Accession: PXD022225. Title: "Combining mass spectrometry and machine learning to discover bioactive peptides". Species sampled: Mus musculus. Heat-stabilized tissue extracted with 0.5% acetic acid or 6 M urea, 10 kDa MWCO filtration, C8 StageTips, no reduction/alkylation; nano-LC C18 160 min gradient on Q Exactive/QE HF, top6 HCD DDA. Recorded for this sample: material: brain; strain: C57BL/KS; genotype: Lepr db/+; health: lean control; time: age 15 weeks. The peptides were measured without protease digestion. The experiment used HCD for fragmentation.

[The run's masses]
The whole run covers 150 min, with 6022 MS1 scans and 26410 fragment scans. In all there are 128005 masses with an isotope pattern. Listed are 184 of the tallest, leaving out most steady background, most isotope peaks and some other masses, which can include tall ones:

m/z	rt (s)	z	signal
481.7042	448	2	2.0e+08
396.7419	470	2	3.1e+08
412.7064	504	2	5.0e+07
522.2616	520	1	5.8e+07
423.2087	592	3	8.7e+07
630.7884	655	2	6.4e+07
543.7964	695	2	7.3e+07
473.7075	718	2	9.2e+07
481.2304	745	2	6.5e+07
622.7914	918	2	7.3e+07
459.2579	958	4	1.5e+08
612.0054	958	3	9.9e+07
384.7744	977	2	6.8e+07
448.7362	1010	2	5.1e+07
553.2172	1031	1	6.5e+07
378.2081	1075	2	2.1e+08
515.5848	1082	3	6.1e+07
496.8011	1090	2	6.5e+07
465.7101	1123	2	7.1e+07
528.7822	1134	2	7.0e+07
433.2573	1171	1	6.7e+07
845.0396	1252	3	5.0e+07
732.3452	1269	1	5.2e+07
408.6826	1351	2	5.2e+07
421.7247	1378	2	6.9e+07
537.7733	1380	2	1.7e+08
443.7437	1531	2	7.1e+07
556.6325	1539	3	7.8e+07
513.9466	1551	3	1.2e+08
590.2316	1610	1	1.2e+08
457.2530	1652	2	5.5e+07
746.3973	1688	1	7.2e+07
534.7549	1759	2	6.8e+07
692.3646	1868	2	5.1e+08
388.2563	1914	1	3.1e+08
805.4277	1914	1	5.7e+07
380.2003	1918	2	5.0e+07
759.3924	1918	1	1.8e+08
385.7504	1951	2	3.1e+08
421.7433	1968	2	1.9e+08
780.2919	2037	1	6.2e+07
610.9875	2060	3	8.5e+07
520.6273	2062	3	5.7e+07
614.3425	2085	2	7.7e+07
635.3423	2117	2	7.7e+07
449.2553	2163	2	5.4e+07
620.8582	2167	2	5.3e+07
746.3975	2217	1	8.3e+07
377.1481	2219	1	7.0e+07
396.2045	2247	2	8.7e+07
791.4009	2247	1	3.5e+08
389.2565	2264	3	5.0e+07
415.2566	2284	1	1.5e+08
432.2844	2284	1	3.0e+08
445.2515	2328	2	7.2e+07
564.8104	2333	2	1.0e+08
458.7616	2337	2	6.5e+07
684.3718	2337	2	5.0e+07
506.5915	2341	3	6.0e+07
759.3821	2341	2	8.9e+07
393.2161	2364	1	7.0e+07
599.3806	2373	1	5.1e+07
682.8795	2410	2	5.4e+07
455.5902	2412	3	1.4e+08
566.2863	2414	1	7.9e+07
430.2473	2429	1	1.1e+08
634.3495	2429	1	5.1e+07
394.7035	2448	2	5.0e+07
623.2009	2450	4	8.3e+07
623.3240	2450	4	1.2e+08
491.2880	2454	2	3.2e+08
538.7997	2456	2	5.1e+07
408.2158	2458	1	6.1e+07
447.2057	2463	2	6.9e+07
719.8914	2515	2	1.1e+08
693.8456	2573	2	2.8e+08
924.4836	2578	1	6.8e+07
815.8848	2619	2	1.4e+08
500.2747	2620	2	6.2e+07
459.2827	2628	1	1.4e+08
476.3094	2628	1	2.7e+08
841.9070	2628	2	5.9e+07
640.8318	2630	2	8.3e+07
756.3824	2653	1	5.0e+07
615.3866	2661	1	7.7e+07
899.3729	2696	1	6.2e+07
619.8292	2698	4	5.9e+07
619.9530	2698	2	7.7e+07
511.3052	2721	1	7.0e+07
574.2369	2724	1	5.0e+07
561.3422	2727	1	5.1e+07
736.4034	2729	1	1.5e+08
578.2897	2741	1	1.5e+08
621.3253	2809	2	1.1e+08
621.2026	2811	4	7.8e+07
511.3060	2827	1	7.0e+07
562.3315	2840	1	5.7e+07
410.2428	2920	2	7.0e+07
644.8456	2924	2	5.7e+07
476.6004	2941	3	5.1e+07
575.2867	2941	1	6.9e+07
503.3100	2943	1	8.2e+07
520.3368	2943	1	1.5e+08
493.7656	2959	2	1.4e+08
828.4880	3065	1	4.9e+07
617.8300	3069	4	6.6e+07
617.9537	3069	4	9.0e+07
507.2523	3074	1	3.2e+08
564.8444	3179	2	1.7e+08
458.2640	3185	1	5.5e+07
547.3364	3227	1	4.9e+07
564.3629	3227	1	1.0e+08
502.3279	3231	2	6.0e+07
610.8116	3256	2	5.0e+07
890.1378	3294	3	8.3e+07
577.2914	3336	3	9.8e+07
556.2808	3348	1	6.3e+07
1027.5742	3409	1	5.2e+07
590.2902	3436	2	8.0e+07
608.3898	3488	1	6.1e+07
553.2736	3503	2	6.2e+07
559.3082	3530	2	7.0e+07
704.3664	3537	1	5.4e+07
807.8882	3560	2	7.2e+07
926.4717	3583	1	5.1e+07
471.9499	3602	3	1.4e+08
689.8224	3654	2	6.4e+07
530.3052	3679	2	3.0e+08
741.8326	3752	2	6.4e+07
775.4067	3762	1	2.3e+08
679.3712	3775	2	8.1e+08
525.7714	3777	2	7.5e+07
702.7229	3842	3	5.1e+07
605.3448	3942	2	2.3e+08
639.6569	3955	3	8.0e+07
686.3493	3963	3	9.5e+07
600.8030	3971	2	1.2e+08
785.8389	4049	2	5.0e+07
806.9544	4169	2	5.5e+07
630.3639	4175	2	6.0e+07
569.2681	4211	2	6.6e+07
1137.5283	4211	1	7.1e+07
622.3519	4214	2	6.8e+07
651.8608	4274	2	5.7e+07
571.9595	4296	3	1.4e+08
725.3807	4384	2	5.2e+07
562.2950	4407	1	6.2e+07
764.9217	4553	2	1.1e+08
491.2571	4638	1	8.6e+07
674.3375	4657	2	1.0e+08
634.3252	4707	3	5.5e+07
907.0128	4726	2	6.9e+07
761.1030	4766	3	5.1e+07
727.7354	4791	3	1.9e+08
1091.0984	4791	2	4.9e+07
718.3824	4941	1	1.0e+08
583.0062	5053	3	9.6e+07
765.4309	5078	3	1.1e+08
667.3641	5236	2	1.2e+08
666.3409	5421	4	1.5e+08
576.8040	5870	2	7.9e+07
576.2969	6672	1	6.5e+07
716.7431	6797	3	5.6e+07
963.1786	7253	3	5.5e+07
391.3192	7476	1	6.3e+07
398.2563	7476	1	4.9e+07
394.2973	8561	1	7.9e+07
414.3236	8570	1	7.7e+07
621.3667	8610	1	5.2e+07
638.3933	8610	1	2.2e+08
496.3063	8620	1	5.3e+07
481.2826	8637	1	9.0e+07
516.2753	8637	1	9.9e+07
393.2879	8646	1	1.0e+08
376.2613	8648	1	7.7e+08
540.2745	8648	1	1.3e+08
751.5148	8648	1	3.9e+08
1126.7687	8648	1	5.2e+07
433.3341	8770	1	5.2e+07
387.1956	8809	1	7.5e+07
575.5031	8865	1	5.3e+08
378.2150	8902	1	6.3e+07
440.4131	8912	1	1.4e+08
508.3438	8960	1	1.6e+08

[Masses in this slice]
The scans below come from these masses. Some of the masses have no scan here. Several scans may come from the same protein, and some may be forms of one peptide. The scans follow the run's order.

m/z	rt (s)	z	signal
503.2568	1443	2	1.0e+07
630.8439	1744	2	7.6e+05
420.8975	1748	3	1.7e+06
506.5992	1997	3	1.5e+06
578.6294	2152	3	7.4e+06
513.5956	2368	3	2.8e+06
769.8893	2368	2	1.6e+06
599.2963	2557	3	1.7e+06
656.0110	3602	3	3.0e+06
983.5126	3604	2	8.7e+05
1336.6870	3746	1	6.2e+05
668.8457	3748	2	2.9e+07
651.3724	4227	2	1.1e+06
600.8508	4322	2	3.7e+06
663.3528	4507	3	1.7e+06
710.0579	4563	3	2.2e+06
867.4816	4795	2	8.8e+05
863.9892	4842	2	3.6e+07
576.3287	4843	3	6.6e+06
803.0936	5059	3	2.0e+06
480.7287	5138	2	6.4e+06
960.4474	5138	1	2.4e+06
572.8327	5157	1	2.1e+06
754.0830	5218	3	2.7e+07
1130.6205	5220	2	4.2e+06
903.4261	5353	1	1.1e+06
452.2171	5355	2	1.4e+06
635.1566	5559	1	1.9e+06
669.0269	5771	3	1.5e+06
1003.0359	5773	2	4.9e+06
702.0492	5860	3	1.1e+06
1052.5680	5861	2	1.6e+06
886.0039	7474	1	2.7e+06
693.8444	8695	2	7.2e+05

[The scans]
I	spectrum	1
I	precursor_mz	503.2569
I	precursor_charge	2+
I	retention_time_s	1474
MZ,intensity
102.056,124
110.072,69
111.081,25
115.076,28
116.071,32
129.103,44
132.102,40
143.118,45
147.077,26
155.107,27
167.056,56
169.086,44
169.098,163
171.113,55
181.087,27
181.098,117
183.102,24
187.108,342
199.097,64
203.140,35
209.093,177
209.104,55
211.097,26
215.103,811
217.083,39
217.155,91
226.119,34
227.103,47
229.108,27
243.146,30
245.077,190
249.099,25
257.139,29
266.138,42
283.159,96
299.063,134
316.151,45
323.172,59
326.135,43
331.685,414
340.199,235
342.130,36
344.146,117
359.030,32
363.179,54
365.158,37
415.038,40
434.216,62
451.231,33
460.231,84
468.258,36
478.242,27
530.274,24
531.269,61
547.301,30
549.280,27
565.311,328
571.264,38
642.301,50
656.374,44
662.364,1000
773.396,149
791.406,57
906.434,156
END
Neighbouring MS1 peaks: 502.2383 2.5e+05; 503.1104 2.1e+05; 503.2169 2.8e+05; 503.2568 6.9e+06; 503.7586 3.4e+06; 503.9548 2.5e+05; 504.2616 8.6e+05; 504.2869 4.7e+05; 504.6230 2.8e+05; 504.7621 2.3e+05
Candidate sequences:
1. VDEPPQHAL | 0.99
From: Phosphatidylethanolamine-binding protein 1 (Pebp1, P70296)
Peak labels: 102.056 E immonium; 110.072 H immonium; 132.102 y_1; 187.108 a_2; 203.140 y_2; 209.093 int. EP-H2O; 209.104 int. HA; 215.103 b_2; 217.083 int. DE-CO; 226.119 y_4-NH3 2+; 227.103 int. EP; 245.077 int. DE; 283.159 y_5 2+; 316.151 a_3; 323.172 y_6-NH3 2+; 326.135 b_3-H2O; 331.685 y_6 2+; 340.199 y_3; 342.130 int. DEP; 344.146 b_3; 363.179 int. PQH; 434.216 int. PQHA; 451.231 y_4-NH3; 460.231 int. PPQH; 468.258 y_4; 531.269 int. PPQHA; 565.311 y_5; 662.364 y_6; 773.396 y_7-H2O; 791.406 y_7; 906.434 y_8

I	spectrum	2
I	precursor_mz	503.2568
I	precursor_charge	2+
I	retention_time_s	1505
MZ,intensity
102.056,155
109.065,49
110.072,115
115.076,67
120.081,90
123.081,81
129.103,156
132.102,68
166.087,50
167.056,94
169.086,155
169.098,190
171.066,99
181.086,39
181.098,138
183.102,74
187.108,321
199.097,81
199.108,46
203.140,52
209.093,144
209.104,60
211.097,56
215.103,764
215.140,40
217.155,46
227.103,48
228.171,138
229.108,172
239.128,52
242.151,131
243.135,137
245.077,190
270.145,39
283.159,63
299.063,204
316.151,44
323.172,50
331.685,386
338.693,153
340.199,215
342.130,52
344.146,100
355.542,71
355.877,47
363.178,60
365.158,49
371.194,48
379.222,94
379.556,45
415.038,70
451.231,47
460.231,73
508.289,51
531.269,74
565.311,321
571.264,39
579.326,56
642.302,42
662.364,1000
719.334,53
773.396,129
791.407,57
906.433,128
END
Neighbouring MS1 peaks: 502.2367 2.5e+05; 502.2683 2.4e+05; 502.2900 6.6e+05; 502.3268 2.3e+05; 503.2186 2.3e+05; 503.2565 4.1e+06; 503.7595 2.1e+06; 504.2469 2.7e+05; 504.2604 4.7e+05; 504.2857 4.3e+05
The same precursor as scan 1. Recurring here: scan 1's y_2, y_3, y_5, y_5 2+, y_6, y_6 2+, y_7 and y_8.
Candidate sequences:
1. VDEPPQHAL | 0.99
From: Phosphatidylethanolamine-binding protein 1 (Pebp1, P70296)
Peak labels: 102.056 E immonium; 110.072 H immonium; 132.102 y_1; 187.108 a_2; 199.108 int. EP-CO; 203.140 y_2; 209.093 int. EP-H2O; 209.104 int. HA; 215.103 b_2; 227.103 int. EP; 245.077 int. DE; 283.159 y_5 2+; 316.151 a_3; 323.172 y_6-NH3 2+; 331.685 y_6 2+; 340.199 y_3; 342.130 int. DEP; 344.146 b_3; 363.178 int. PQH; 451.231 y_4-NH3; 460.231 int. PPQH; 531.269 int. PPQHA; 565.311 y_5; 662.364 y_6; 773.396 y_7-H2O; 791.407 y_7; 906.433 y_8

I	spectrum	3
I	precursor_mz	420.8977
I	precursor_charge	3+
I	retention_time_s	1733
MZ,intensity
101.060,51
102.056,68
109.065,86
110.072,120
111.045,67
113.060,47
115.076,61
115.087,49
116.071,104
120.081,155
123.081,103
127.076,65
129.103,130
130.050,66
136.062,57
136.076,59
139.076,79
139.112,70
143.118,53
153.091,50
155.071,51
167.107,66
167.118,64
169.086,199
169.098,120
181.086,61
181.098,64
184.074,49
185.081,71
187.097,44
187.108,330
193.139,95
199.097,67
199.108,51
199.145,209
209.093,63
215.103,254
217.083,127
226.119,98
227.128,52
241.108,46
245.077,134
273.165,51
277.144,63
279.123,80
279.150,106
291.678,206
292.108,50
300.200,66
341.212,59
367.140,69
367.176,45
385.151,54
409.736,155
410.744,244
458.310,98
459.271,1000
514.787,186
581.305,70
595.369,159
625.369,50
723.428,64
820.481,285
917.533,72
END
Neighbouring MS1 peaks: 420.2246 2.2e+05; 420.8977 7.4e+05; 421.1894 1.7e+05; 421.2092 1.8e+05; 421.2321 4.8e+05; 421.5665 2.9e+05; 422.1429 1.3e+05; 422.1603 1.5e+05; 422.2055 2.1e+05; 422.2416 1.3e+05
Compared with scan 1, this peptide measures about 255.17 Da heavier. Recurring here: that scan's b_2. Shifted by that mass, divided by the ion's charge: scan 1's y_2 to 458.310 (y_4 here), y_3 to 595.369 (y_5 here), y_4 to 723.428 (y_6 here), y_5 to 820.481 (y_7 here), y_5 2+ to 410.744 (y_7 2+ here).
Candidate sequences:
1. VDEPPQHALRV | 0.99
From: Phosphatidylethanolamine-binding protein 1 (Pebp1, P70296)
Peak labels: 102.056 E immonium; 110.072 H immonium; 187.108 a_2; 215.103 b_2; 217.083 int. DE-CO; 226.119 int. PQ; 245.077 int. DE; 410.744 y_7 2+; 458.310 y_4; 459.271 y_8 2+; 514.787 y_9-H2O 2+; 581.305 y_10 2+; 595.369 y_5; 723.428 y_6; 820.481 y_7; 917.533 y_8

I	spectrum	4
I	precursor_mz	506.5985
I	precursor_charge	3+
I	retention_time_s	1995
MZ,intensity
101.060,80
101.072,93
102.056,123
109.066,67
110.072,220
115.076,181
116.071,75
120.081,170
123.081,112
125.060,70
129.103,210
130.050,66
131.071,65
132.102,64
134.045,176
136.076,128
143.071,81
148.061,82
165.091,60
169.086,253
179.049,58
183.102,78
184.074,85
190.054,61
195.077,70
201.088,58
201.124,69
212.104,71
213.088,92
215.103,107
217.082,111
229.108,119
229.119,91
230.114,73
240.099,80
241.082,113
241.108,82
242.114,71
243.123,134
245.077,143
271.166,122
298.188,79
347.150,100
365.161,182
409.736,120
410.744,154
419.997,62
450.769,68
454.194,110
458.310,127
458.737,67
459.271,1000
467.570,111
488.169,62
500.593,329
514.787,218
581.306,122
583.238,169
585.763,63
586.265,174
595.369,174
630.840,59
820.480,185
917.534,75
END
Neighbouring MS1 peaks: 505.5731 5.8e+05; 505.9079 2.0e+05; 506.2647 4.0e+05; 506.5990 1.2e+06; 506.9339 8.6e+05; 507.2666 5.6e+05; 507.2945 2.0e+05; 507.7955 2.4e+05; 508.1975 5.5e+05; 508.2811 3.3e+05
Compared with scan 3, this peptide measures about 257.10 Da heavier. The peaks in common include scan 3's y_4, y_5, y_7, y_7 2+, y_8, y_8 2+ and y_10 2+.
Candidate sequences:
1. QEVDEPPQHALRV | 0.99
From: Phosphatidylethanolamine-binding protein 1 (Pebp1, P70296)
Peak labels: 101.072 a_1; 102.056 E immonium; 110.072 H immonium; 201.124 int. EV-CO; 215.103 int. VD; 217.082 int. DE-CO; 229.119 int. EV; 230.114 a_2; 240.099 b_2-H2O; 241.082 b_2-NH3; 245.077 int. DE; 298.188 y_5 2+; 410.744 y_7 2+; 454.194 b_4-H2O; 458.310 y_4; 459.271 y_8 2+; 500.593 precursor-H2O 3+; 514.787 y_9-H2O 2+; 581.306 y_10 2+; 583.238 b_5-H2O; 595.369 y_5; 630.840 y_11 2+; 820.480 y_7; 917.534 y_8

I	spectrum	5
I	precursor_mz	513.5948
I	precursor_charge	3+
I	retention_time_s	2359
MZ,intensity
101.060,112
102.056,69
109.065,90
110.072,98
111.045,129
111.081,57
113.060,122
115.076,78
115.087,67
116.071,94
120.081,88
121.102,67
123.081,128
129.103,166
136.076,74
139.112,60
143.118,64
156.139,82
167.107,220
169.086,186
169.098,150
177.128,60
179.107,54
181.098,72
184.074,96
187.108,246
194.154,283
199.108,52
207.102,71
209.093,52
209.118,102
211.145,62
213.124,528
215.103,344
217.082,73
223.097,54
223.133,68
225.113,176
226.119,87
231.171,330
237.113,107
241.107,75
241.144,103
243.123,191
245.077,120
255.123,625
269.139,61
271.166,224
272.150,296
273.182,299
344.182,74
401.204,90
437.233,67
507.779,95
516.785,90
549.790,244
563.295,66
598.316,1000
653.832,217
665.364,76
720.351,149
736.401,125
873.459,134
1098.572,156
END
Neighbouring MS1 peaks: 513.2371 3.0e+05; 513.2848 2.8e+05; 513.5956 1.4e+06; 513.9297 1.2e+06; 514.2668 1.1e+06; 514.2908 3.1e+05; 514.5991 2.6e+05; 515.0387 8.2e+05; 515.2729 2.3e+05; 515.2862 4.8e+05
Compared with scan 3, the neutral mass is about 278.09 Da heavier. Recurring here: that scan's b_2. Moved by the same mass, divided by the ion's charge: that scan's y_4 to 736.401 (y_6 here), y_5 to 873.459 (y_7 here), y_7 to 1098.572 (y_9 here), y_7 2+ to 549.790 (y_9 2+ here), y_8 2+ to 598.316 (y_10 2+ here).
Candidate sequences:
1. VDEPPQHALRVDY | 0.99
From: Phosphatidylethanolamine-binding protein 1 (Pebp1, P70296)
Peak labels: 102.056 E immonium; 110.072 H immonium; 136.076 Y immonium; 187.108 a_2; 215.103 b_2; 437.233 y_7 2+; 549.790 y_9 2+; 563.295 b_10-H2O 2+; 598.316 y_10 2+; 653.832 y_11-H2O 2+; 665.364 y_5; 720.351 y_12 2+; 736.401 y_6; 873.459 y_7; 1098.572 y_9

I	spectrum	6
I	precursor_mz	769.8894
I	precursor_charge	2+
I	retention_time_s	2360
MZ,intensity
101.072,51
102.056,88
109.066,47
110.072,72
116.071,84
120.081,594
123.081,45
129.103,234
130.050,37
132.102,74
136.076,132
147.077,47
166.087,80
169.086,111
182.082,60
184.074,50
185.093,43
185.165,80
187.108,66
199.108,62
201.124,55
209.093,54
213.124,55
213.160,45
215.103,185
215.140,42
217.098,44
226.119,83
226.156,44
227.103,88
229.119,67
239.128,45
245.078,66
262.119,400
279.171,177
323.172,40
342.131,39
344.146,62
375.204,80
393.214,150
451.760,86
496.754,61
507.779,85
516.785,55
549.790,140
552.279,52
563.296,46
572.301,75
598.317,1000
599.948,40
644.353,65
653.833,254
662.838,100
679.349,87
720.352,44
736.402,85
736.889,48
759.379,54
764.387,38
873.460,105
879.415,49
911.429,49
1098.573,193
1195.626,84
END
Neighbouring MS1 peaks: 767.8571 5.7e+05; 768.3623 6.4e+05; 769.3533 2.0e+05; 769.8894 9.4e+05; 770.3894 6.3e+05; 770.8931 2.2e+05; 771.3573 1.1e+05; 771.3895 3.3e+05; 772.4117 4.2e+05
The same neutral mass as scan 5, at another charge and at about the same time. Shared peaks include scan 5's b_2, y_6, y_7, y_9, y_9 2+, y_10 2+ and y_12 2+.
Candidate sequences:
1. VDEPPQHALRVDY | 0.99
From: Phosphatidylethanolamine-binding protein 1 (Pebp1, P70296)
Peak labels: 101.072 Q immonium; 102.056 E immonium; 110.072 H immonium; 136.076 Y immonium; 182.082 y_1; 187.108 a_2; 199.108 int. EP-CO; 209.093 int. EP-H2O; 215.103 b_2; 226.119 int. PQ; 227.103 int. EP; 245.078 int. DE; 323.172 int. PPQ; 342.131 int. DEP; 344.146 b_3; 549.790 y_9 2+; 552.279 y_4; 563.296 b_10-H2O 2+; 572.301 b_10 2+; 598.317 y_10 2+; 644.353 int. PPQHAL; 653.833 y_11-H2O 2+; 662.838 y_11 2+; 679.349 b_12 2+; 720.352 y_12 2+; 736.402 y_6; 873.460 y_7; 1098.573 y_9; 1195.626 y_10

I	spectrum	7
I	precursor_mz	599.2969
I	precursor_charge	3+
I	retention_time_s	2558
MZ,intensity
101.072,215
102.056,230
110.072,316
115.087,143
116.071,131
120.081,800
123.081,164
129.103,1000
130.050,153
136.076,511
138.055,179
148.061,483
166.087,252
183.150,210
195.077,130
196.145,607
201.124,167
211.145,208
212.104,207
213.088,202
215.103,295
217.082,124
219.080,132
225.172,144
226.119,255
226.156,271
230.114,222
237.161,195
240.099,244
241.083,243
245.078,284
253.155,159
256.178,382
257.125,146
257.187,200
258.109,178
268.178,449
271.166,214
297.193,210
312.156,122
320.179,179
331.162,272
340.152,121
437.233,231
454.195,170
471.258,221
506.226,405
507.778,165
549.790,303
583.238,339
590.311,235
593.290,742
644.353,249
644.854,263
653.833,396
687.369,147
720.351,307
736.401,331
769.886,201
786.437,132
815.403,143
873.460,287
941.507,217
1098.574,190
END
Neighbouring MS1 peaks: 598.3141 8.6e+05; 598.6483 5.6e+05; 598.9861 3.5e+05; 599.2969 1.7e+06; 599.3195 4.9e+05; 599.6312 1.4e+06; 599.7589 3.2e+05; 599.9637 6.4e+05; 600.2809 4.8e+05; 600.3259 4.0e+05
Compared with scan 6, this peptide measures about 257.10 Da heavier. The peaks in common include scan 6's y_6, y_7, y_9, y_9 2+ and y_12 2+.
Candidate sequences:
1. QEVDEPPQHALRVDY | 0.90
From: Phosphatidylethanolamine-binding protein 1 (Pebp1, P70296)
Peak labels: 101.072 a_1; 102.056 E immonium; 110.072 H immonium; 136.076 Y immonium; 230.114 a_2; 240.099 b_2-H2O; 241.083 b_2-NH3; 258.109 b_2; 340.152 b_3-NH3; 437.233 y_7 2+; 454.195 b_4-H2O; 549.790 y_9 2+; 583.238 b_5-H2O; 593.290 precursor-H2O 3+; 644.353 int. PPQHAL; 653.833 y_11-H2O 2+; 720.351 y_12 2+; 736.401 y_6; 769.886 y_13 2+; 873.460 y_7; 1098.574 y_9
Probably co-isolated: KFDDPKFEVIDKPQS [z=3] - 331.162 y_3; 506.226 b_4; 687.369 y_6; 786.437 y_7

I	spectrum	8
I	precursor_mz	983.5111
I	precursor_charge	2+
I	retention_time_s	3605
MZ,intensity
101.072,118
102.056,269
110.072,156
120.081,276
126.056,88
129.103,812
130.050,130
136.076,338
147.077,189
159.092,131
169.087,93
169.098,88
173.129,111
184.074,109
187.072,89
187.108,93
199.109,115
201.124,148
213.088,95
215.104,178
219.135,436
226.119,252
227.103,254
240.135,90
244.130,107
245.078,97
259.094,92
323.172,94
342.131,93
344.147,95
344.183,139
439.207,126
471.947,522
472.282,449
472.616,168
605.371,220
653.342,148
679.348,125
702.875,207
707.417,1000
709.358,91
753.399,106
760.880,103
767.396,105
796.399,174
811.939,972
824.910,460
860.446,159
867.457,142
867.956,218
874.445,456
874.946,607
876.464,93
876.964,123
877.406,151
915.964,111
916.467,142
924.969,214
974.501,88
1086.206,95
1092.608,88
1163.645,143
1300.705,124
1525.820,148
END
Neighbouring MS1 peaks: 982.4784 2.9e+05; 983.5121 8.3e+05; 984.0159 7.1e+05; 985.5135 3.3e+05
Relative to scan 6, the neutral mass is about 427.24 Da heavier. Recurring here: scan 6's b_2, b_3 and b_12 2+. Moved by the same mass, divided by the ion's charge: scan 6's y_6 to 1163.645 (y_11 here), y_7 to 1300.705 (y_12 here), y_9 to 1525.820 (y_14 here), y_10 2+ to 811.939 (y_15 2+ here), y_11 2+ to 876.464 (y_16 2+ here).
Candidate sequences:
1. VDEPPQHALRVDYAGVTV | 0.99
From: Phosphatidylethanolamine-binding protein 1 (Pebp1, P70296)
Peak labels: 101.072 Q immonium; 102.056 E immonium; 110.072 H immonium; 136.076 Y immonium; 187.108 a_2; 201.124 y_2-H2O; 215.104 b_2; 219.135 y_2; 323.172 int. PPQ; 342.131 int. DEP; 344.147 b_3; 679.348 b_12 2+; 760.880 b_13 2+; 796.399 b_14 2+; 811.939 y_15 2+; 824.910 b_15 2+; 867.457 y_16-H2O 2+; 867.956 y_16-H2O 2+ isotope; 874.445 b_16 2+; 874.946 b_16 2+ isotope; 876.464 y_16 2+; 876.964 y_16 2+ isotope; 915.964 b_17-H2O 2+; 916.467 b_17-H2O 2+ isotope; 924.969 b_17 2+; 974.501 precursor-H2O 2+; 1092.608 y_10; 1163.645 y_11; 1300.705 y_12; 1525.820 y_14

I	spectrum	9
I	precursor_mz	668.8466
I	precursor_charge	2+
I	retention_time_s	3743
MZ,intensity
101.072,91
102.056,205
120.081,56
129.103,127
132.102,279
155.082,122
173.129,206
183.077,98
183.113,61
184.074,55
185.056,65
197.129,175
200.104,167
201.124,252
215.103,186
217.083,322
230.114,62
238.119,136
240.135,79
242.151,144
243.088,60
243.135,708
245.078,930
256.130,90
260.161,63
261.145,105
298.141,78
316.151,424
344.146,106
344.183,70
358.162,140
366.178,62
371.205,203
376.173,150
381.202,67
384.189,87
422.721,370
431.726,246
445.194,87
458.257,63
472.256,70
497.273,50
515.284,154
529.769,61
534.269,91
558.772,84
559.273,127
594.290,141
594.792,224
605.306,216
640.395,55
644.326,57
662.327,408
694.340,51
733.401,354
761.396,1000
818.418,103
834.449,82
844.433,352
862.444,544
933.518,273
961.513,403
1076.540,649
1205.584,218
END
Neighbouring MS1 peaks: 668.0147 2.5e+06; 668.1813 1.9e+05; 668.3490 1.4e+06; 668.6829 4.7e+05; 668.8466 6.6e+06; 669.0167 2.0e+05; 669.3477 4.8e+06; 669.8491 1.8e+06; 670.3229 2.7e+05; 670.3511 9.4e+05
Candidate sequences:
1. RVDYAGVTVDEL | 0.99
From: Phosphatidylethanolamine-binding protein 1 (Pebp1, P70296)
Peak labels: 102.056 E immonium; 132.102 y_1; 173.129 int. VT-CO; 183.113 int. VT-H2O; 201.124 int. VT; 215.103 int. VD; 217.083 int. DE-CO; 243.135 y_2-H2O; 245.078 int. DE; 261.145 y_2; 298.141 int. TVD-H2O; 316.151 int. TVD; 344.146 int. VDE; 358.162 y_3-H2O; 371.205 b_3; 376.173 y_3; 381.202 b_7 2+; 422.721 b_8-H2O 2+; 431.726 b_8 2+; 445.194 int. TVDE; 472.256 b_9-H2O 2+; 529.769 b_10-H2O 2+; 534.269 b_4; 594.290 b_11-H2O 2+; 605.306 b_5; 662.327 b_6; 733.401 a_7; 761.396 b_7; 834.449 a_8; 844.433 b_8-H2O; 862.444 b_8; 933.518 a_9; 961.513 b_9; 1076.540 b_10; 1205.584 b_11

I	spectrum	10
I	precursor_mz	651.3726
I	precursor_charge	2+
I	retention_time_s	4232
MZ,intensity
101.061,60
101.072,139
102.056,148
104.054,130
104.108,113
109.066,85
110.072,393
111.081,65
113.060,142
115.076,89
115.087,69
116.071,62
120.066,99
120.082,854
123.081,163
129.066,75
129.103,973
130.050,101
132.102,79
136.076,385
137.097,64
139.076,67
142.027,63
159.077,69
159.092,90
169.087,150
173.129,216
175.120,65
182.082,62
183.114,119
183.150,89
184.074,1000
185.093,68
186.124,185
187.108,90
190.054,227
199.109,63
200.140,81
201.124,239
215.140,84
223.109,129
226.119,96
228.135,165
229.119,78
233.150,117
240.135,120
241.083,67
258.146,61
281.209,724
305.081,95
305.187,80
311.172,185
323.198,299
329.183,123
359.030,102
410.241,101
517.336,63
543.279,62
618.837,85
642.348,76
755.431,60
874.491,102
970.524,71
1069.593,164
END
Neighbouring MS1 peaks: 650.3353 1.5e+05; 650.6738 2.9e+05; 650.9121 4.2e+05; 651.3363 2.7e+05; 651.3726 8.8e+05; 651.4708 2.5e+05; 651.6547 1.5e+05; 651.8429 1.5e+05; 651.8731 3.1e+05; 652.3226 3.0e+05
Candidate sequences:
1. AGVTVDELGKVLT | 0.99
From: Phosphatidylethanolamine-binding protein 1 (Pebp1, P70296)
Peak labels: 101.072 a_2; 102.056 y_1-H2O; 120.066 y_1; 129.066 b_2; 200.140 a_3; 215.140 y_2-H2O; 228.135 b_3; 233.150 y_2; 311.172 b_4-H2O; 329.183 b_4; 410.241 b_5-H2O; 517.336 y_5; 543.279 b_6; 874.491 y_8; 970.524 b_10; 1069.593 b_11

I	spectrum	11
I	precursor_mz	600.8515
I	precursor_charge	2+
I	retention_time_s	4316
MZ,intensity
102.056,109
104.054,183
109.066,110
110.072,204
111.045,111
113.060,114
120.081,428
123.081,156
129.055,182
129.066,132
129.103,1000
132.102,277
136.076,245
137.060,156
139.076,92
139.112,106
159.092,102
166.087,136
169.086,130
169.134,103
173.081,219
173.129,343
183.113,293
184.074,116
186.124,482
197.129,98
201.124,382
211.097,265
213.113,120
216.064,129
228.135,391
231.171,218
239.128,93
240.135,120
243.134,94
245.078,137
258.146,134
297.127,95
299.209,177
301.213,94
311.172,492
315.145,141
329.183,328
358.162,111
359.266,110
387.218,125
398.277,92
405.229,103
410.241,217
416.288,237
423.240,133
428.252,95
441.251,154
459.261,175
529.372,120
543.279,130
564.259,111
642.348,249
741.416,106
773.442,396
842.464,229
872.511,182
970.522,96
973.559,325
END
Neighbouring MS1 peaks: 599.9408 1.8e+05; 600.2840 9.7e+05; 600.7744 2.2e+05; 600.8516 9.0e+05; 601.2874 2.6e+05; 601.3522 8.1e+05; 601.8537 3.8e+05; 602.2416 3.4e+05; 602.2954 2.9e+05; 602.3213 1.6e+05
Relative to scan 10, this peptide measures about 101.04 Da lighter. The peaks in common include scan 10's b_2, b_3, b_4, b_6 and b_10. Shifted by that mass: scan 10's y_2 to 132.102 (y_1 here), y_5 to 416.288 (y_4 here), y_8 to 773.442 (y_7 here).
Candidate sequences:
1. AGVTVDELGKVL | 0.99
From: Phosphatidylethanolamine-binding protein 1 (Pebp1, P70296)
Peak labels: 102.056 E immonium; 129.066 b_2; 132.102 y_1; 228.135 b_3; 231.171 y_2; 240.135 int. GVT-H2O; 258.146 int. GVT; 299.209 int. LGK; 311.172 b_4-H2O; 329.183 b_4; 358.162 int. DEL; 359.266 y_3; 398.277 y_4-H2O; 410.241 b_5-H2O; 416.288 y_4; 428.252 b_5; 529.372 y_5; 543.279 b_6; 773.442 y_7; 872.511 y_8; 970.522 b_10; 973.559 y_9

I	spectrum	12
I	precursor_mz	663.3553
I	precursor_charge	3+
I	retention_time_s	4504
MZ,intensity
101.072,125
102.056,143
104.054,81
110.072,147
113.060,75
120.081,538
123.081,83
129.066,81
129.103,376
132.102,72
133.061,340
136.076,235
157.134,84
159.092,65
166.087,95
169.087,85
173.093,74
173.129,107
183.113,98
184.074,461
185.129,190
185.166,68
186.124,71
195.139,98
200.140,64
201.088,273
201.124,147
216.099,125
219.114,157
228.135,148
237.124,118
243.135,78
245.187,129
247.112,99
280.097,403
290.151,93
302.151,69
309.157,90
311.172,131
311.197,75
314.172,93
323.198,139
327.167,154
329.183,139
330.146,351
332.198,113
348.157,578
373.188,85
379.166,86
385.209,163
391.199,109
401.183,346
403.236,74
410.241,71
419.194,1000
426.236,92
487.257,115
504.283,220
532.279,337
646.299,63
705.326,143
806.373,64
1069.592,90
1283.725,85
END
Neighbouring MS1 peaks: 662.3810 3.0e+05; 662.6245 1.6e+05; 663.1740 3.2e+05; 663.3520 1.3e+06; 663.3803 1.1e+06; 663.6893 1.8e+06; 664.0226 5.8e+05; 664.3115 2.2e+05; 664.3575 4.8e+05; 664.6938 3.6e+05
Against scan 10, this peptide measures about 686.31 Da heavier. Recurring here: scan 10's b_2, b_3, b_4 and b_11. Moved by the same mass: that scan's y_1 to 806.373 (y_7 here).
Candidate sequences:
1. AGVTVDELGKVLTPTQVM[Oxidation]N | 0.99
From: Phosphatidylethanolamine-binding protein 1 (Pebp1, P70296)
Peak labels: 101.072 a_2; 102.056 E immonium; 104.054 M immonium; 129.066 b_2; 133.061 y_1; 200.140 a_3; 216.099 y_2-CH4SO; 228.135 b_3; 280.097 y_2; 311.172 b_4-H2O; 329.183 b_4; 379.166 y_3; 410.241 b_5-H2O; 705.326 y_6; 806.373 y_7; 1069.592 b_11; 1283.725 b_13

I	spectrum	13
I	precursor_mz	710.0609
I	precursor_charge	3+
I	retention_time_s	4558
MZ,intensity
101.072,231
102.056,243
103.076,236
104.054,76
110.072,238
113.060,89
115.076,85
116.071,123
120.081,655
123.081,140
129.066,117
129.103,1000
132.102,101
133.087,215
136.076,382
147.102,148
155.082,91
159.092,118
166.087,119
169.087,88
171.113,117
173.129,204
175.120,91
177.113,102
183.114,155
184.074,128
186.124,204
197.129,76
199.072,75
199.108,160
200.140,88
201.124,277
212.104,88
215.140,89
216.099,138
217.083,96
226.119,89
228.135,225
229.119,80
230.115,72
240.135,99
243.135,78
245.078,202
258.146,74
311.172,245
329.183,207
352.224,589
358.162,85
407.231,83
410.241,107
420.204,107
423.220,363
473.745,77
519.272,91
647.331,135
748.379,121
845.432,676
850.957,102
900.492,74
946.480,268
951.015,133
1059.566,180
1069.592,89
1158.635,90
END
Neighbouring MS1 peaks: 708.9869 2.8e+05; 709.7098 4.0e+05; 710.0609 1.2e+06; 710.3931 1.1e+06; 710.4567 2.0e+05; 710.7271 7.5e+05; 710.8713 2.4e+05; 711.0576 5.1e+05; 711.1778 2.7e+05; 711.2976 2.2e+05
Against scan 10, the neutral mass is about 826.43 Da heavier. Recurring here: that scan's b_2, b_3, b_4 and b_11. Moved by the same mass: scan 10's y_1 to 946.480 (y_8 here), y_2 to 1059.566 (y_9 here).
Candidate sequences:
1. AGVTVDELGKVLTPTQVMNR | 0.99
From: Phosphatidylethanolamine-binding protein 1 (Pebp1, P70296)
Peak labels: 101.072 a_2; 102.056 E immonium; 104.054 M immonium; 129.066 b_2; 175.120 y_1; 200.140 a_3; 228.135 b_3; 240.135 int. GVT-H2O; 258.146 int. GVT; 311.172 b_4-H2O; 329.183 b_4; 358.162 int. DEL; 410.241 b_5-H2O; 420.204 y_3; 423.220 y_7 2+; 473.745 y_8 2+; 519.272 y_4; 647.331 y_5; 748.379 y_6; 845.432 y_7; 850.957 y_15 2+; 900.492 y_16 2+; 946.480 y_8; 951.015 y_17 2+; 1059.566 y_9; 1069.592 b_11; 1158.635 y_10

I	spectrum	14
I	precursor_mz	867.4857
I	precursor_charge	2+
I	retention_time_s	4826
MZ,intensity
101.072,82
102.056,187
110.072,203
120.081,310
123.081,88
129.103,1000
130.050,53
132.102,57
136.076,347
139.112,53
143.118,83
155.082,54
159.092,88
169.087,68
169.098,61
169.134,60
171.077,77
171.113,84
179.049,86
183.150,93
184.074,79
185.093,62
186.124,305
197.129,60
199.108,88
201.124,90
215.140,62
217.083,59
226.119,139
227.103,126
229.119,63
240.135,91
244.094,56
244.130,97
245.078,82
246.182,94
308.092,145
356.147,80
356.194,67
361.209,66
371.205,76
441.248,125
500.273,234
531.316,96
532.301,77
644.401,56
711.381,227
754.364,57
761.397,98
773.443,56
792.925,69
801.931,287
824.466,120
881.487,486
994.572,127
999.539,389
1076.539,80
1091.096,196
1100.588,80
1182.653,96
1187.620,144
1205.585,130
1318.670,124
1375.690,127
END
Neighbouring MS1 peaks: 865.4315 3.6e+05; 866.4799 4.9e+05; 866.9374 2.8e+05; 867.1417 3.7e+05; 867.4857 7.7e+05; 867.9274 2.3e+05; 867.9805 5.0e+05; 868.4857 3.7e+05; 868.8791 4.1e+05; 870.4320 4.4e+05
Compared with scan 9, this peptide measures about 397.28 Da heavier. Recurring here: scan 9's b_3, b_7, b_10, b_11 and y_1. Moved by the same mass: that scan's y_3 to 773.443 (y_7 here).
Candidate sequences:
1. RVDYAGVTVDELGKVL | 0.99
From: Phosphatidylethanolamine-binding protein 1 (Pebp1, P70296)
Peak labels: 102.056 E immonium; 132.102 y_1; 136.076 Y immonium; 371.205 b_3; 761.397 b_7; 773.443 y_7; 792.925 b_15-H2O 2+; 801.931 b_15 2+; 1076.539 b_10; 1205.585 b_11; 1318.670 b_12; 1375.690 b_13

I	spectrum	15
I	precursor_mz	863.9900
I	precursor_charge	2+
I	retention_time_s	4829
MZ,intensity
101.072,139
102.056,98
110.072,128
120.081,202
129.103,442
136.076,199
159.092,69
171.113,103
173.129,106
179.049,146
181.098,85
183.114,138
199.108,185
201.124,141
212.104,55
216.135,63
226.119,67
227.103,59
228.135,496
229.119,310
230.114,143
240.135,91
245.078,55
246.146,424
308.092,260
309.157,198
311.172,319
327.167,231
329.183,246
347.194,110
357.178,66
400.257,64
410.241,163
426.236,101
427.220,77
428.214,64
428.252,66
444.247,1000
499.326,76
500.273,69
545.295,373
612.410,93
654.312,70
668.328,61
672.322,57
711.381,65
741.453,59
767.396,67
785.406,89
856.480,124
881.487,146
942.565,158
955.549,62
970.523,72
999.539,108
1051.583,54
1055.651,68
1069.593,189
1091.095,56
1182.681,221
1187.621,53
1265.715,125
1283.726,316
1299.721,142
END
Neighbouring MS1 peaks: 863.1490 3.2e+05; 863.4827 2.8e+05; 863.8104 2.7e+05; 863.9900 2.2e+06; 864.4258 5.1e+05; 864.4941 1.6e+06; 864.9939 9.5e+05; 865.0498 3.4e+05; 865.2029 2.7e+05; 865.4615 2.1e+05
Against scan 13, the neutral mass is about 401.20 Da lighter. Shared peaks include that scan's b_3, b_4 and b_11. Moved by the same mass: scan 13's y_7 to 444.247 (y_4 here), y_8 to 545.295 (y_5 here).
Candidate sequences:
1. AGVTVDELGKVLTPTQV | 0.99
From: Phosphatidylethanolamine-binding protein 1 (Pebp1, P70296)
Peak labels: 101.072 a_2; 102.056 E immonium; 171.113 int. LG; 173.129 int. VT-CO; 181.098 int. TP-H2O; 183.114 int. VT-H2O; 199.108 int. TP; 201.124 int. VT; 212.104 int. TQ-H2O; 228.135 b_3; 229.119 y_2-NH3; 230.114 int. TQ; 245.078 int. DE; 246.146 y_2; 309.157 int. PTQ-H2O; 311.172 b_4-H2O; 327.167 int. PTQ; 329.183 b_4; 347.194 y_3; 400.257 a_5; 410.241 b_5-H2O; 426.236 y_4-H2O; 427.220 y_4-NH3; 428.214 int. TPTQ; 428.252 b_5; 444.247 y_4; 545.295 y_5; 654.312 b_7-H2O; 672.322 b_7; 767.396 b_8-H2O; 785.406 b_8; 942.565 y_9; 970.523 b_10; 1051.583 b_11-H2O; 1055.651 y_10; 1069.593 b_11; 1182.681 b_12; 1265.715 b_13-H2O; 1283.726 b_13; 1299.721 y_12

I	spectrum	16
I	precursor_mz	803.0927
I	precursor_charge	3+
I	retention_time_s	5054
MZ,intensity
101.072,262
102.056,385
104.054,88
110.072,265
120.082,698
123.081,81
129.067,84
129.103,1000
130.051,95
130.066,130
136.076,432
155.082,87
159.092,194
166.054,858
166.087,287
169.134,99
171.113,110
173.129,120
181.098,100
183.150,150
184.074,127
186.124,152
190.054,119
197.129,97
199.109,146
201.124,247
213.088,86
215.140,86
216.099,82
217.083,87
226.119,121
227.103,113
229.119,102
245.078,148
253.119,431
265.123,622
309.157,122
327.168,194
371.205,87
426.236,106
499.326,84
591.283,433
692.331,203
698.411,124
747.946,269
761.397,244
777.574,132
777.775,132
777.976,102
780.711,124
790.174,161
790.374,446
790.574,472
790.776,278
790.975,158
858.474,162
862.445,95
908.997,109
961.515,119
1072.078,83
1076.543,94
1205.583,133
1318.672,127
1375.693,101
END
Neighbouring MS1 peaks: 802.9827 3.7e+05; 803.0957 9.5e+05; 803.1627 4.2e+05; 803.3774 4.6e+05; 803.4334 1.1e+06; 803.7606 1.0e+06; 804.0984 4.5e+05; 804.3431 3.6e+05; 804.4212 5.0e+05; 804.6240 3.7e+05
Compared with scan 14, this peptide measures about 673.30 Da heavier. The peaks in common include that scan's b_3, b_7, b_10, b_11, b_12 and b_13.
Candidate sequences:
1. RVDYAGVTVDELGKVLTPTQVM[Oxidation] | 0.99
From: Phosphatidylethanolamine-binding protein 1 (Pebp1, P70296)
Peak labels: 101.072 Q immonium; 102.056 E immonium; 104.054 M immonium; 136.076 Y immonium; 166.054 y_1; 201.124 y_2-CH4SO; 265.123 y_2; 309.157 int. PTQ-H2O; 327.168 int. PTQ; 371.205 b_3; 426.236 int. PTQV; 591.283 y_5; 692.331 y_6; 761.397 b_7; 858.474 b_16 2+; 862.445 b_8; 908.997 b_17 2+; 961.515 b_9; 1072.078 b_20 2+; 1076.543 b_10; 1205.583 b_11; 1318.672 b_12; 1375.693 b_13

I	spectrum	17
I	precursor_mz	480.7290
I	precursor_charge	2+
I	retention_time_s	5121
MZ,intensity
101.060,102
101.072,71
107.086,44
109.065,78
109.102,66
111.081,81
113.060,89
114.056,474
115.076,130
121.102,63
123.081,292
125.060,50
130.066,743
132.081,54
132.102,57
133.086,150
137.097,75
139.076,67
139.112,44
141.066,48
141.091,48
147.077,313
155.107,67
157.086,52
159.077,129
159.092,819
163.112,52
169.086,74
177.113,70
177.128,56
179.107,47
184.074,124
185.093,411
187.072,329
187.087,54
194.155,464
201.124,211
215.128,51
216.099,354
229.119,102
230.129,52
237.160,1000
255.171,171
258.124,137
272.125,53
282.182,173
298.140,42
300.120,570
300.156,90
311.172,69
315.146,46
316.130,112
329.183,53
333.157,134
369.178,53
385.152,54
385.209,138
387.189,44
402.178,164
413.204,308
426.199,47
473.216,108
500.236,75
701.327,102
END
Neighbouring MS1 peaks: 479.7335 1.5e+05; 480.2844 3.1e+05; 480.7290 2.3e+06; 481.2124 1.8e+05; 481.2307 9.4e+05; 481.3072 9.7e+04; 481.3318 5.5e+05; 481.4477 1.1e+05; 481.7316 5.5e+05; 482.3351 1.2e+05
Candidate sequences:
1. [Acetyl]-AADISQWAG | 0.98
From: Phosphatidylethanolamine-binding protein 1 (Pebp1, P70296)
Peak labels: 101.072 Q immonium; 114.056 b_1; 147.077 y_2; 159.092 W immonium; 185.093 b_2; 272.125 a_3; 300.120 b_3; 300.156 int. ADI; 311.172 int. ISQ-H2O; 315.146 y_3-H2O; 329.183 int. ISQ; 333.157 y_3; 385.209 a_4; 387.189 int. ADIS; 402.178 int. SQW; 413.204 b_4; 473.216 int. SQWA; 500.236 b_5

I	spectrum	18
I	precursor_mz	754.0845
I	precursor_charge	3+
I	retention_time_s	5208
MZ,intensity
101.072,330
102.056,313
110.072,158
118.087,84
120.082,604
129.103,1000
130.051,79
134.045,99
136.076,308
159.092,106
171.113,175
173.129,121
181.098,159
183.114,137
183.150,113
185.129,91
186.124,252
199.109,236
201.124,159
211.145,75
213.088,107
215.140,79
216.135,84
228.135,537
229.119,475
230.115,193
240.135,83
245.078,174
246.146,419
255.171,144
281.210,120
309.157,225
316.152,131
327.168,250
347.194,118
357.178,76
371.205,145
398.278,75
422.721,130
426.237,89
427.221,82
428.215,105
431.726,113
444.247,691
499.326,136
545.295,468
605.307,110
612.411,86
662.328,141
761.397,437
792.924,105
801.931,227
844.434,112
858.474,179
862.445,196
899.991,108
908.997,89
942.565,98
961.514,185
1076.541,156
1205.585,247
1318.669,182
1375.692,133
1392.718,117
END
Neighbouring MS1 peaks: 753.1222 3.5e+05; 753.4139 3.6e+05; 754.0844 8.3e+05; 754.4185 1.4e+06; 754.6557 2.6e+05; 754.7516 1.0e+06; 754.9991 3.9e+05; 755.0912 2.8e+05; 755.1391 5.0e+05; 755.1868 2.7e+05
Against scan 14, the neutral mass is about 526.27 Da heavier. Recurring here: that scan's b_3, b_7, b_10, b_11, b_12, b_13 and b_15 2+.
Candidate sequences:
1. RVDYAGVTVDELGKVLTPTQV | 0.99
From: Phosphatidylethanolamine-binding protein 1 (Pebp1, P70296)
Peak labels: 101.072 Q immonium; 102.056 E immonium; 118.087 y_1; 136.076 Y immonium; 171.113 int. LG; 173.129 int. VT-CO; 181.098 int. TP-H2O; 183.114 int. VT-H2O; 186.124 int. GK; 199.109 int. TP; 201.124 int. VT; 215.140 int. LT; 228.135 y_2-H2O; 229.119 y_2-NH3; 230.115 int. TQ; 245.078 int. DE; 246.146 y_2; 309.157 int. PTQ-H2O; 316.152 int. TVD; 327.168 int. PTQ; 347.194 y_3; 371.205 b_3; 398.278 int. LGKV; 422.721 b_8-H2O 2+; 426.237 y_4-H2O; 427.221 y_4-NH3; 428.215 int. TPTQ; 431.726 b_8 2+; 444.247 y_4; 545.295 y_5; 605.307 b_5; 662.328 b_6; 761.397 b_7; 792.924 b_15-H2O 2+; 801.931 b_15 2+; 844.434 b_8-H2O; 858.474 b_16 2+; 862.445 b_8; 899.991 b_17-H2O 2+; 908.997 b_17 2+; 942.565 y_9; 961.514 b_9; 1076.541 b_10; 1205.585 b_11; 1318.669 b_12; 1375.692 b_13

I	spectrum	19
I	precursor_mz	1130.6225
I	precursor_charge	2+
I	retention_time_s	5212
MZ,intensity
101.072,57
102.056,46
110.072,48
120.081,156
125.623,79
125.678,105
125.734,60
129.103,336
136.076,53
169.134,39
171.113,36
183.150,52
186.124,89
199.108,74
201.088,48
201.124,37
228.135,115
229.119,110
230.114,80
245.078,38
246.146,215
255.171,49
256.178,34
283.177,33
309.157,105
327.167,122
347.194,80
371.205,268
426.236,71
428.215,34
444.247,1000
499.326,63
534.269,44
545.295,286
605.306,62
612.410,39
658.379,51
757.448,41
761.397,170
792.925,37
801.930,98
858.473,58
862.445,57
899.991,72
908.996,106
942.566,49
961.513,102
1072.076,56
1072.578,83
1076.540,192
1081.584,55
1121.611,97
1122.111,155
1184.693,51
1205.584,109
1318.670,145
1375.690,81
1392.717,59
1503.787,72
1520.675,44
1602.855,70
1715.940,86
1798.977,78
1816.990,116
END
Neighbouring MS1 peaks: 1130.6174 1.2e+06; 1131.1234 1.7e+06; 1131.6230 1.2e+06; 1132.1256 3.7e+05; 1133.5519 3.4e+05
Same neutral mass as scan 18, at another charge and at about the same time. Recurring here: scan 18's b_15 2+, b_16 2+, b_17 2+, y_2, y_3, y_4, y_5 and y_9.
Candidate sequences:
1. RVDYAGVTVDELGKVLTPTQV | 0.99
From: Phosphatidylethanolamine-binding protein 1 (Pebp1, P70296)
Peak labels: 101.072 Q immonium; 102.056 E immonium; 136.076 Y immonium; 171.113 int. LG; 186.124 int. GK; 199.108 int. TP; 201.124 int. VT; 228.135 y_2-H2O; 229.119 y_2-NH3; 230.114 int. TQ; 245.078 int. DE; 246.146 y_2; 256.178 b_2; 309.157 int. PTQ-H2O; 327.167 int. PTQ; 347.194 y_3; 371.205 b_3; 426.236 y_4-H2O; 428.215 int. TPTQ; 444.247 y_4; 534.269 b_4; 545.295 y_5; 605.306 b_5; 658.379 y_6; 757.448 y_7; 761.397 b_7; 792.925 b_15-H2O 2+; 801.930 b_15 2+; 858.473 b_16 2+; 862.445 b_8; 899.991 b_17-H2O 2+; 908.996 b_17 2+; 942.566 y_9; 961.513 b_9; 1072.076 b_20 2+; 1072.578 b_20 2+ isotope; 1076.540 b_10; 1121.611 precursor-H2O 2+; 1122.111 precursor-NH3 2+; 1184.693 y_11; 1205.584 b_11; 1318.670 b_12; 1375.690 b_13; 1503.787 b_14; 1602.855 b_15; 1715.940 b_16; 1798.977 b_17-H2O; 1816.990 b_17

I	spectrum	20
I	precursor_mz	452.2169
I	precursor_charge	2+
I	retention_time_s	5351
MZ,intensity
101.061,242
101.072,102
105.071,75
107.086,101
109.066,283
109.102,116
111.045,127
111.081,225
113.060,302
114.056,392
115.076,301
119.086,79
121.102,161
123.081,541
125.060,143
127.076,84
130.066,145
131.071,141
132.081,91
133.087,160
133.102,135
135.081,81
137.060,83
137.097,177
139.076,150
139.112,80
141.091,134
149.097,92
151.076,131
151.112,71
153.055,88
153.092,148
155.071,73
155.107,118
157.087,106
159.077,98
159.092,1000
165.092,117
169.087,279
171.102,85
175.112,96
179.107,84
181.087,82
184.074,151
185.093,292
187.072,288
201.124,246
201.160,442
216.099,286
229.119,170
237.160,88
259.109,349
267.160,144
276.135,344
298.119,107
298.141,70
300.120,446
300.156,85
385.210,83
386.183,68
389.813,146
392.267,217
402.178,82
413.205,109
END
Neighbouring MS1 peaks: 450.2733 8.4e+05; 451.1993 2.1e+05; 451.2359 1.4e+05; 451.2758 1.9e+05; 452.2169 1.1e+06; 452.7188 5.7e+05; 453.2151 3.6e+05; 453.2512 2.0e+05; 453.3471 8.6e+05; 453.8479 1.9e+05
Compared with scan 17, the neutral mass is about 57.02 Da lighter. Recurring here: that scan's b_1, b_2, b_3 and b_4. Moved by the same mass: scan 17's y_3 to 276.135 (y_2 here).
Candidate sequences:
1. [Acetyl]-AADISQWA | 0.98
From: Phosphatidylethanolamine-binding protein 1 (Pebp1, P70296)
Peak labels: 101.072 Q immonium; 114.056 b_1; 159.092 W immonium; 185.093 b_2; 276.135 y_2; 300.120 b_3; 300.156 int. ADI; 385.210 a_4; 386.183 y_3-H2O; 402.178 int. SQW; 413.205 b_4

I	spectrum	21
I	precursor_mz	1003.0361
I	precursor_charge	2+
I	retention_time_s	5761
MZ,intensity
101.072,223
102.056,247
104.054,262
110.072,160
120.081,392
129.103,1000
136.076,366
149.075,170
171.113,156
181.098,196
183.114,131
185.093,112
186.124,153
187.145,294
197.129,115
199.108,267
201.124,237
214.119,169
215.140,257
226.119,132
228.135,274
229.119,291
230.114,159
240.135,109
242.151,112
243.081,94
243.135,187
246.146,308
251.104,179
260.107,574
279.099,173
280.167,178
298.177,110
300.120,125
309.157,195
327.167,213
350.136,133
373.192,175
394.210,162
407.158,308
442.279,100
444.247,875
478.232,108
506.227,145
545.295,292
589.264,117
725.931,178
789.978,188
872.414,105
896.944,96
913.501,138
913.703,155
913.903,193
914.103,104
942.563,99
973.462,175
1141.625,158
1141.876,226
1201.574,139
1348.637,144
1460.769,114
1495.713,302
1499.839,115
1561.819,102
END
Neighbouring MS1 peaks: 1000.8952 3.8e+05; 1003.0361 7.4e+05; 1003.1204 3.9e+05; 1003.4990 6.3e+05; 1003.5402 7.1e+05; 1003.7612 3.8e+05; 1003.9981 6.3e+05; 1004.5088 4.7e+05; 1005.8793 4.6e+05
Relative to scan 19, the neutral mass is about 255.17 Da lighter. Shared peaks include that scan's y_2, y_4, y_5 and y_9. Shifted by that mass: that scan's b_4 to 279.099 (b_2 here), b_5 to 350.136 (b_3 here), b_7 to 506.227 (b_5 here), b_16 to 1460.769 (b_14 here), b_17 to 1561.819 (b_15 here).
Candidate sequences:
1. DYAGVTVDELGKVLTPTQV | 0.90
From: Phosphatidylethanolamine-binding protein 1 (Pebp1, P70296)
Peak labels: 101.072 Q immonium; 102.056 E immonium; 136.076 Y immonium; 228.135 y_2-H2O; 229.119 y_2-NH3; 246.146 y_2; 251.104 a_2; 279.099 b_2; 309.157 int. PTQ-H2O; 327.167 int. PTQ; 350.136 b_3; 407.158 b_4; 444.247 y_4; 478.232 a_5; 506.227 b_5; 545.295 y_5; 589.264 b_6-H2O; 942.563 y_9; 1460.769 b_14; 1499.839 y_14; 1561.819 b_15

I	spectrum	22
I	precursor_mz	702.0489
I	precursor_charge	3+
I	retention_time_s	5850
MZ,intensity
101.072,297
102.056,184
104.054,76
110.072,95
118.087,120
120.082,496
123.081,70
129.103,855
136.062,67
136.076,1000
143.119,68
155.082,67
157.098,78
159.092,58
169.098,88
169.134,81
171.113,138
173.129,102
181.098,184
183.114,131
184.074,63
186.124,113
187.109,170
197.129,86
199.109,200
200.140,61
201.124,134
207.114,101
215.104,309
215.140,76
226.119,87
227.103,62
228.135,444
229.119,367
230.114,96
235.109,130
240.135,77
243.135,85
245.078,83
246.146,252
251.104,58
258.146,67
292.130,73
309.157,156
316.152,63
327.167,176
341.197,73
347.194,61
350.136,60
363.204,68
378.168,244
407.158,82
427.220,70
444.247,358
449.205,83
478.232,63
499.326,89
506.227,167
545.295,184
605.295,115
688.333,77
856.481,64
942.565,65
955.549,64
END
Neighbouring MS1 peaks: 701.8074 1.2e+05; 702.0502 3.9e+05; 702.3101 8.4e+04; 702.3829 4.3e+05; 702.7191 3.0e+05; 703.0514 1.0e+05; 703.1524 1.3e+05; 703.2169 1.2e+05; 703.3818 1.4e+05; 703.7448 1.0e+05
Compared with scan 21, the neutral mass is about 99.07 Da heavier. The peaks in common include scan 21's y_2, y_4, y_5 and y_9. Shifted by that mass: that scan's b_2 to 378.168 (b_3 here), b_3 to 449.205 (b_4 here), b_4 to 506.227 (b_5 here), b_5 to 605.295 (b_6 here).
Candidate sequences:
1. VDYAGVTVDELGKVLTPTQV | 0.99
From: Phosphatidylethanolamine-binding protein 1 (Pebp1, P70296)
Peak labels: 101.072 Q immonium; 102.056 E immonium; 118.087 y_1; 136.076 Y immonium; 187.109 a_2; 215.104 b_2; 228.135 y_2-H2O; 229.119 y_2-NH3; 240.135 int. GVT-H2O; 246.146 y_2; 258.146 int. GVT; 292.130 int. YAG; 309.157 int. PTQ-H2O; 316.152 int. TVD; 327.167 int. PTQ; 347.194 y_3; 350.136 int. DYA; 378.168 b_3; 407.158 int. DYAG; 427.220 y_4-NH3; 444.247 y_4; 449.205 b_4; 478.232 a_5; 506.227 b_5; 545.295 y_5; 605.295 b_6; 688.333 b_7-H2O; 942.565 y_9

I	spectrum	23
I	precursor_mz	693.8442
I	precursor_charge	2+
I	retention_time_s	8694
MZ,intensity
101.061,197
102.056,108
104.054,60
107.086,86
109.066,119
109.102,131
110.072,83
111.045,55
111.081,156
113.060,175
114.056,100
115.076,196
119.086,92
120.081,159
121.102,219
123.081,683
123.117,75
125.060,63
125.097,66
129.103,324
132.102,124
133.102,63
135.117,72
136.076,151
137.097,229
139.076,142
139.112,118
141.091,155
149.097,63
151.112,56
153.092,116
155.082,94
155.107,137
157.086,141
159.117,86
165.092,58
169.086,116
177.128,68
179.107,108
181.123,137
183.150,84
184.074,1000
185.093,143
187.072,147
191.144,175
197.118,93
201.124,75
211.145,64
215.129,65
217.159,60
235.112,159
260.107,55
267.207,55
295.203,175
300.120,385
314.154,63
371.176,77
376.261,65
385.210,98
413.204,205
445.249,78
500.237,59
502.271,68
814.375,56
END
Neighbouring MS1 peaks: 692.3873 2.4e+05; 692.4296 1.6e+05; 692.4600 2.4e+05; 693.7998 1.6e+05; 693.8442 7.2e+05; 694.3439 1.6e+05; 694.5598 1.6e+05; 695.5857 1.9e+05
Against scan 17, the neutral mass is about 426.23 Da heavier. Recurring here: that scan's b_1, b_2, b_3, b_4 and b_5.
Candidate sequences:
1. [Acetyl]-AADISQWAGPLCL | 0.99
From: Phosphatidylethanolamine-binding protein 1 (Pebp1, P70296)
Peak labels: 114.056 b_1; 132.102 y_1; 185.093 b_2; 235.112 y_2; 300.120 b_3; 385.210 a_4; 413.204 b_4; 445.249 y_4; 500.237 b_5; 502.271 y_5; 814.375 b_7

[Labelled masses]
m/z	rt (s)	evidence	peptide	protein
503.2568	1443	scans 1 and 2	VDEPPQHAL	Pebp1
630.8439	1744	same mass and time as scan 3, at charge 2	VDEPPQHALRV	Pebp1
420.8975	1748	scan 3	VDEPPQHALRV	Pebp1
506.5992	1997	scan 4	QEVDEPPQHALRV	Pebp1
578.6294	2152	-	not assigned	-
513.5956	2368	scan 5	VDEPPQHALRVDY	Pebp1
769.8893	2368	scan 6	VDEPPQHALRVDY	Pebp1
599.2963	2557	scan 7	QEVDEPPQHALRVDY	Pebp1
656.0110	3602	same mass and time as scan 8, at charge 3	VDEPPQHALRVDYAGVTV	Pebp1
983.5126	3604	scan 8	VDEPPQHALRVDYAGVTV	Pebp1
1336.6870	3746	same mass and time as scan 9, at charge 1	RVDYAGVTVDEL	Pebp1
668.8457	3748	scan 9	RVDYAGVTVDEL	Pebp1
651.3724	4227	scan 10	AGVTVDELGKVLT	Pebp1
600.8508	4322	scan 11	AGVTVDELGKVL	Pebp1
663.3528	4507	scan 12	AGVTVDELGKVLTPTQVM[Oxidation]N	Pebp1
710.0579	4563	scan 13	AGVTVDELGKVLTPTQVMNR	Pebp1
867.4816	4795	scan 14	RVDYAGVTVDELGKVL	Pebp1
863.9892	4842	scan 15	AGVTVDELGKVLTPTQV	Pebp1
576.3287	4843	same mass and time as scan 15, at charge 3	AGVTVDELGKVLTPTQV	Pebp1
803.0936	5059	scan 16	RVDYAGVTVDELGKVLTPTQVM[Oxidation]	Pebp1
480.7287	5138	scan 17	[Acetyl]-AADISQWAG	Pebp1
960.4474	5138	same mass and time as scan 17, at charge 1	[Acetyl]-AADISQWAG	Pebp1
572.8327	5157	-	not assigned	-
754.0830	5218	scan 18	RVDYAGVTVDELGKVLTPTQV	Pebp1
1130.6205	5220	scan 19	RVDYAGVTVDELGKVLTPTQV	Pebp1
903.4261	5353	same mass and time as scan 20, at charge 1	[Acetyl]-AADISQWA	Pebp1
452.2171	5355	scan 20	[Acetyl]-AADISQWA	Pebp1
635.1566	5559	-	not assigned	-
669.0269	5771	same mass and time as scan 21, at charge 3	DYAGVTVDELGKVLTPTQV	Pebp1
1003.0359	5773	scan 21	DYAGVTVDELGKVLTPTQV	Pebp1
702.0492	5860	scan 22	VDYAGVTVDELGKVLTPTQV	Pebp1
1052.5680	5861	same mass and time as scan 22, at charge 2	VDYAGVTVDELGKVLTPTQV	Pebp1
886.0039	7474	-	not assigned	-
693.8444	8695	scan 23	[Acetyl]-AADISQWAGPLCL	Pebp1

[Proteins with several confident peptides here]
- Scans 1, 2, 3, 4, 5, 6, 7, 8, 9, 10, 11, 12, 13, 14, 15, 16, 17, 18, 19, 20, 21, 22 and 23: 20 peptides of Phosphatidylethanolamine-binding protein 1 (Pebp1, P70296). These scans cover residues 2-49 of its 187 residues.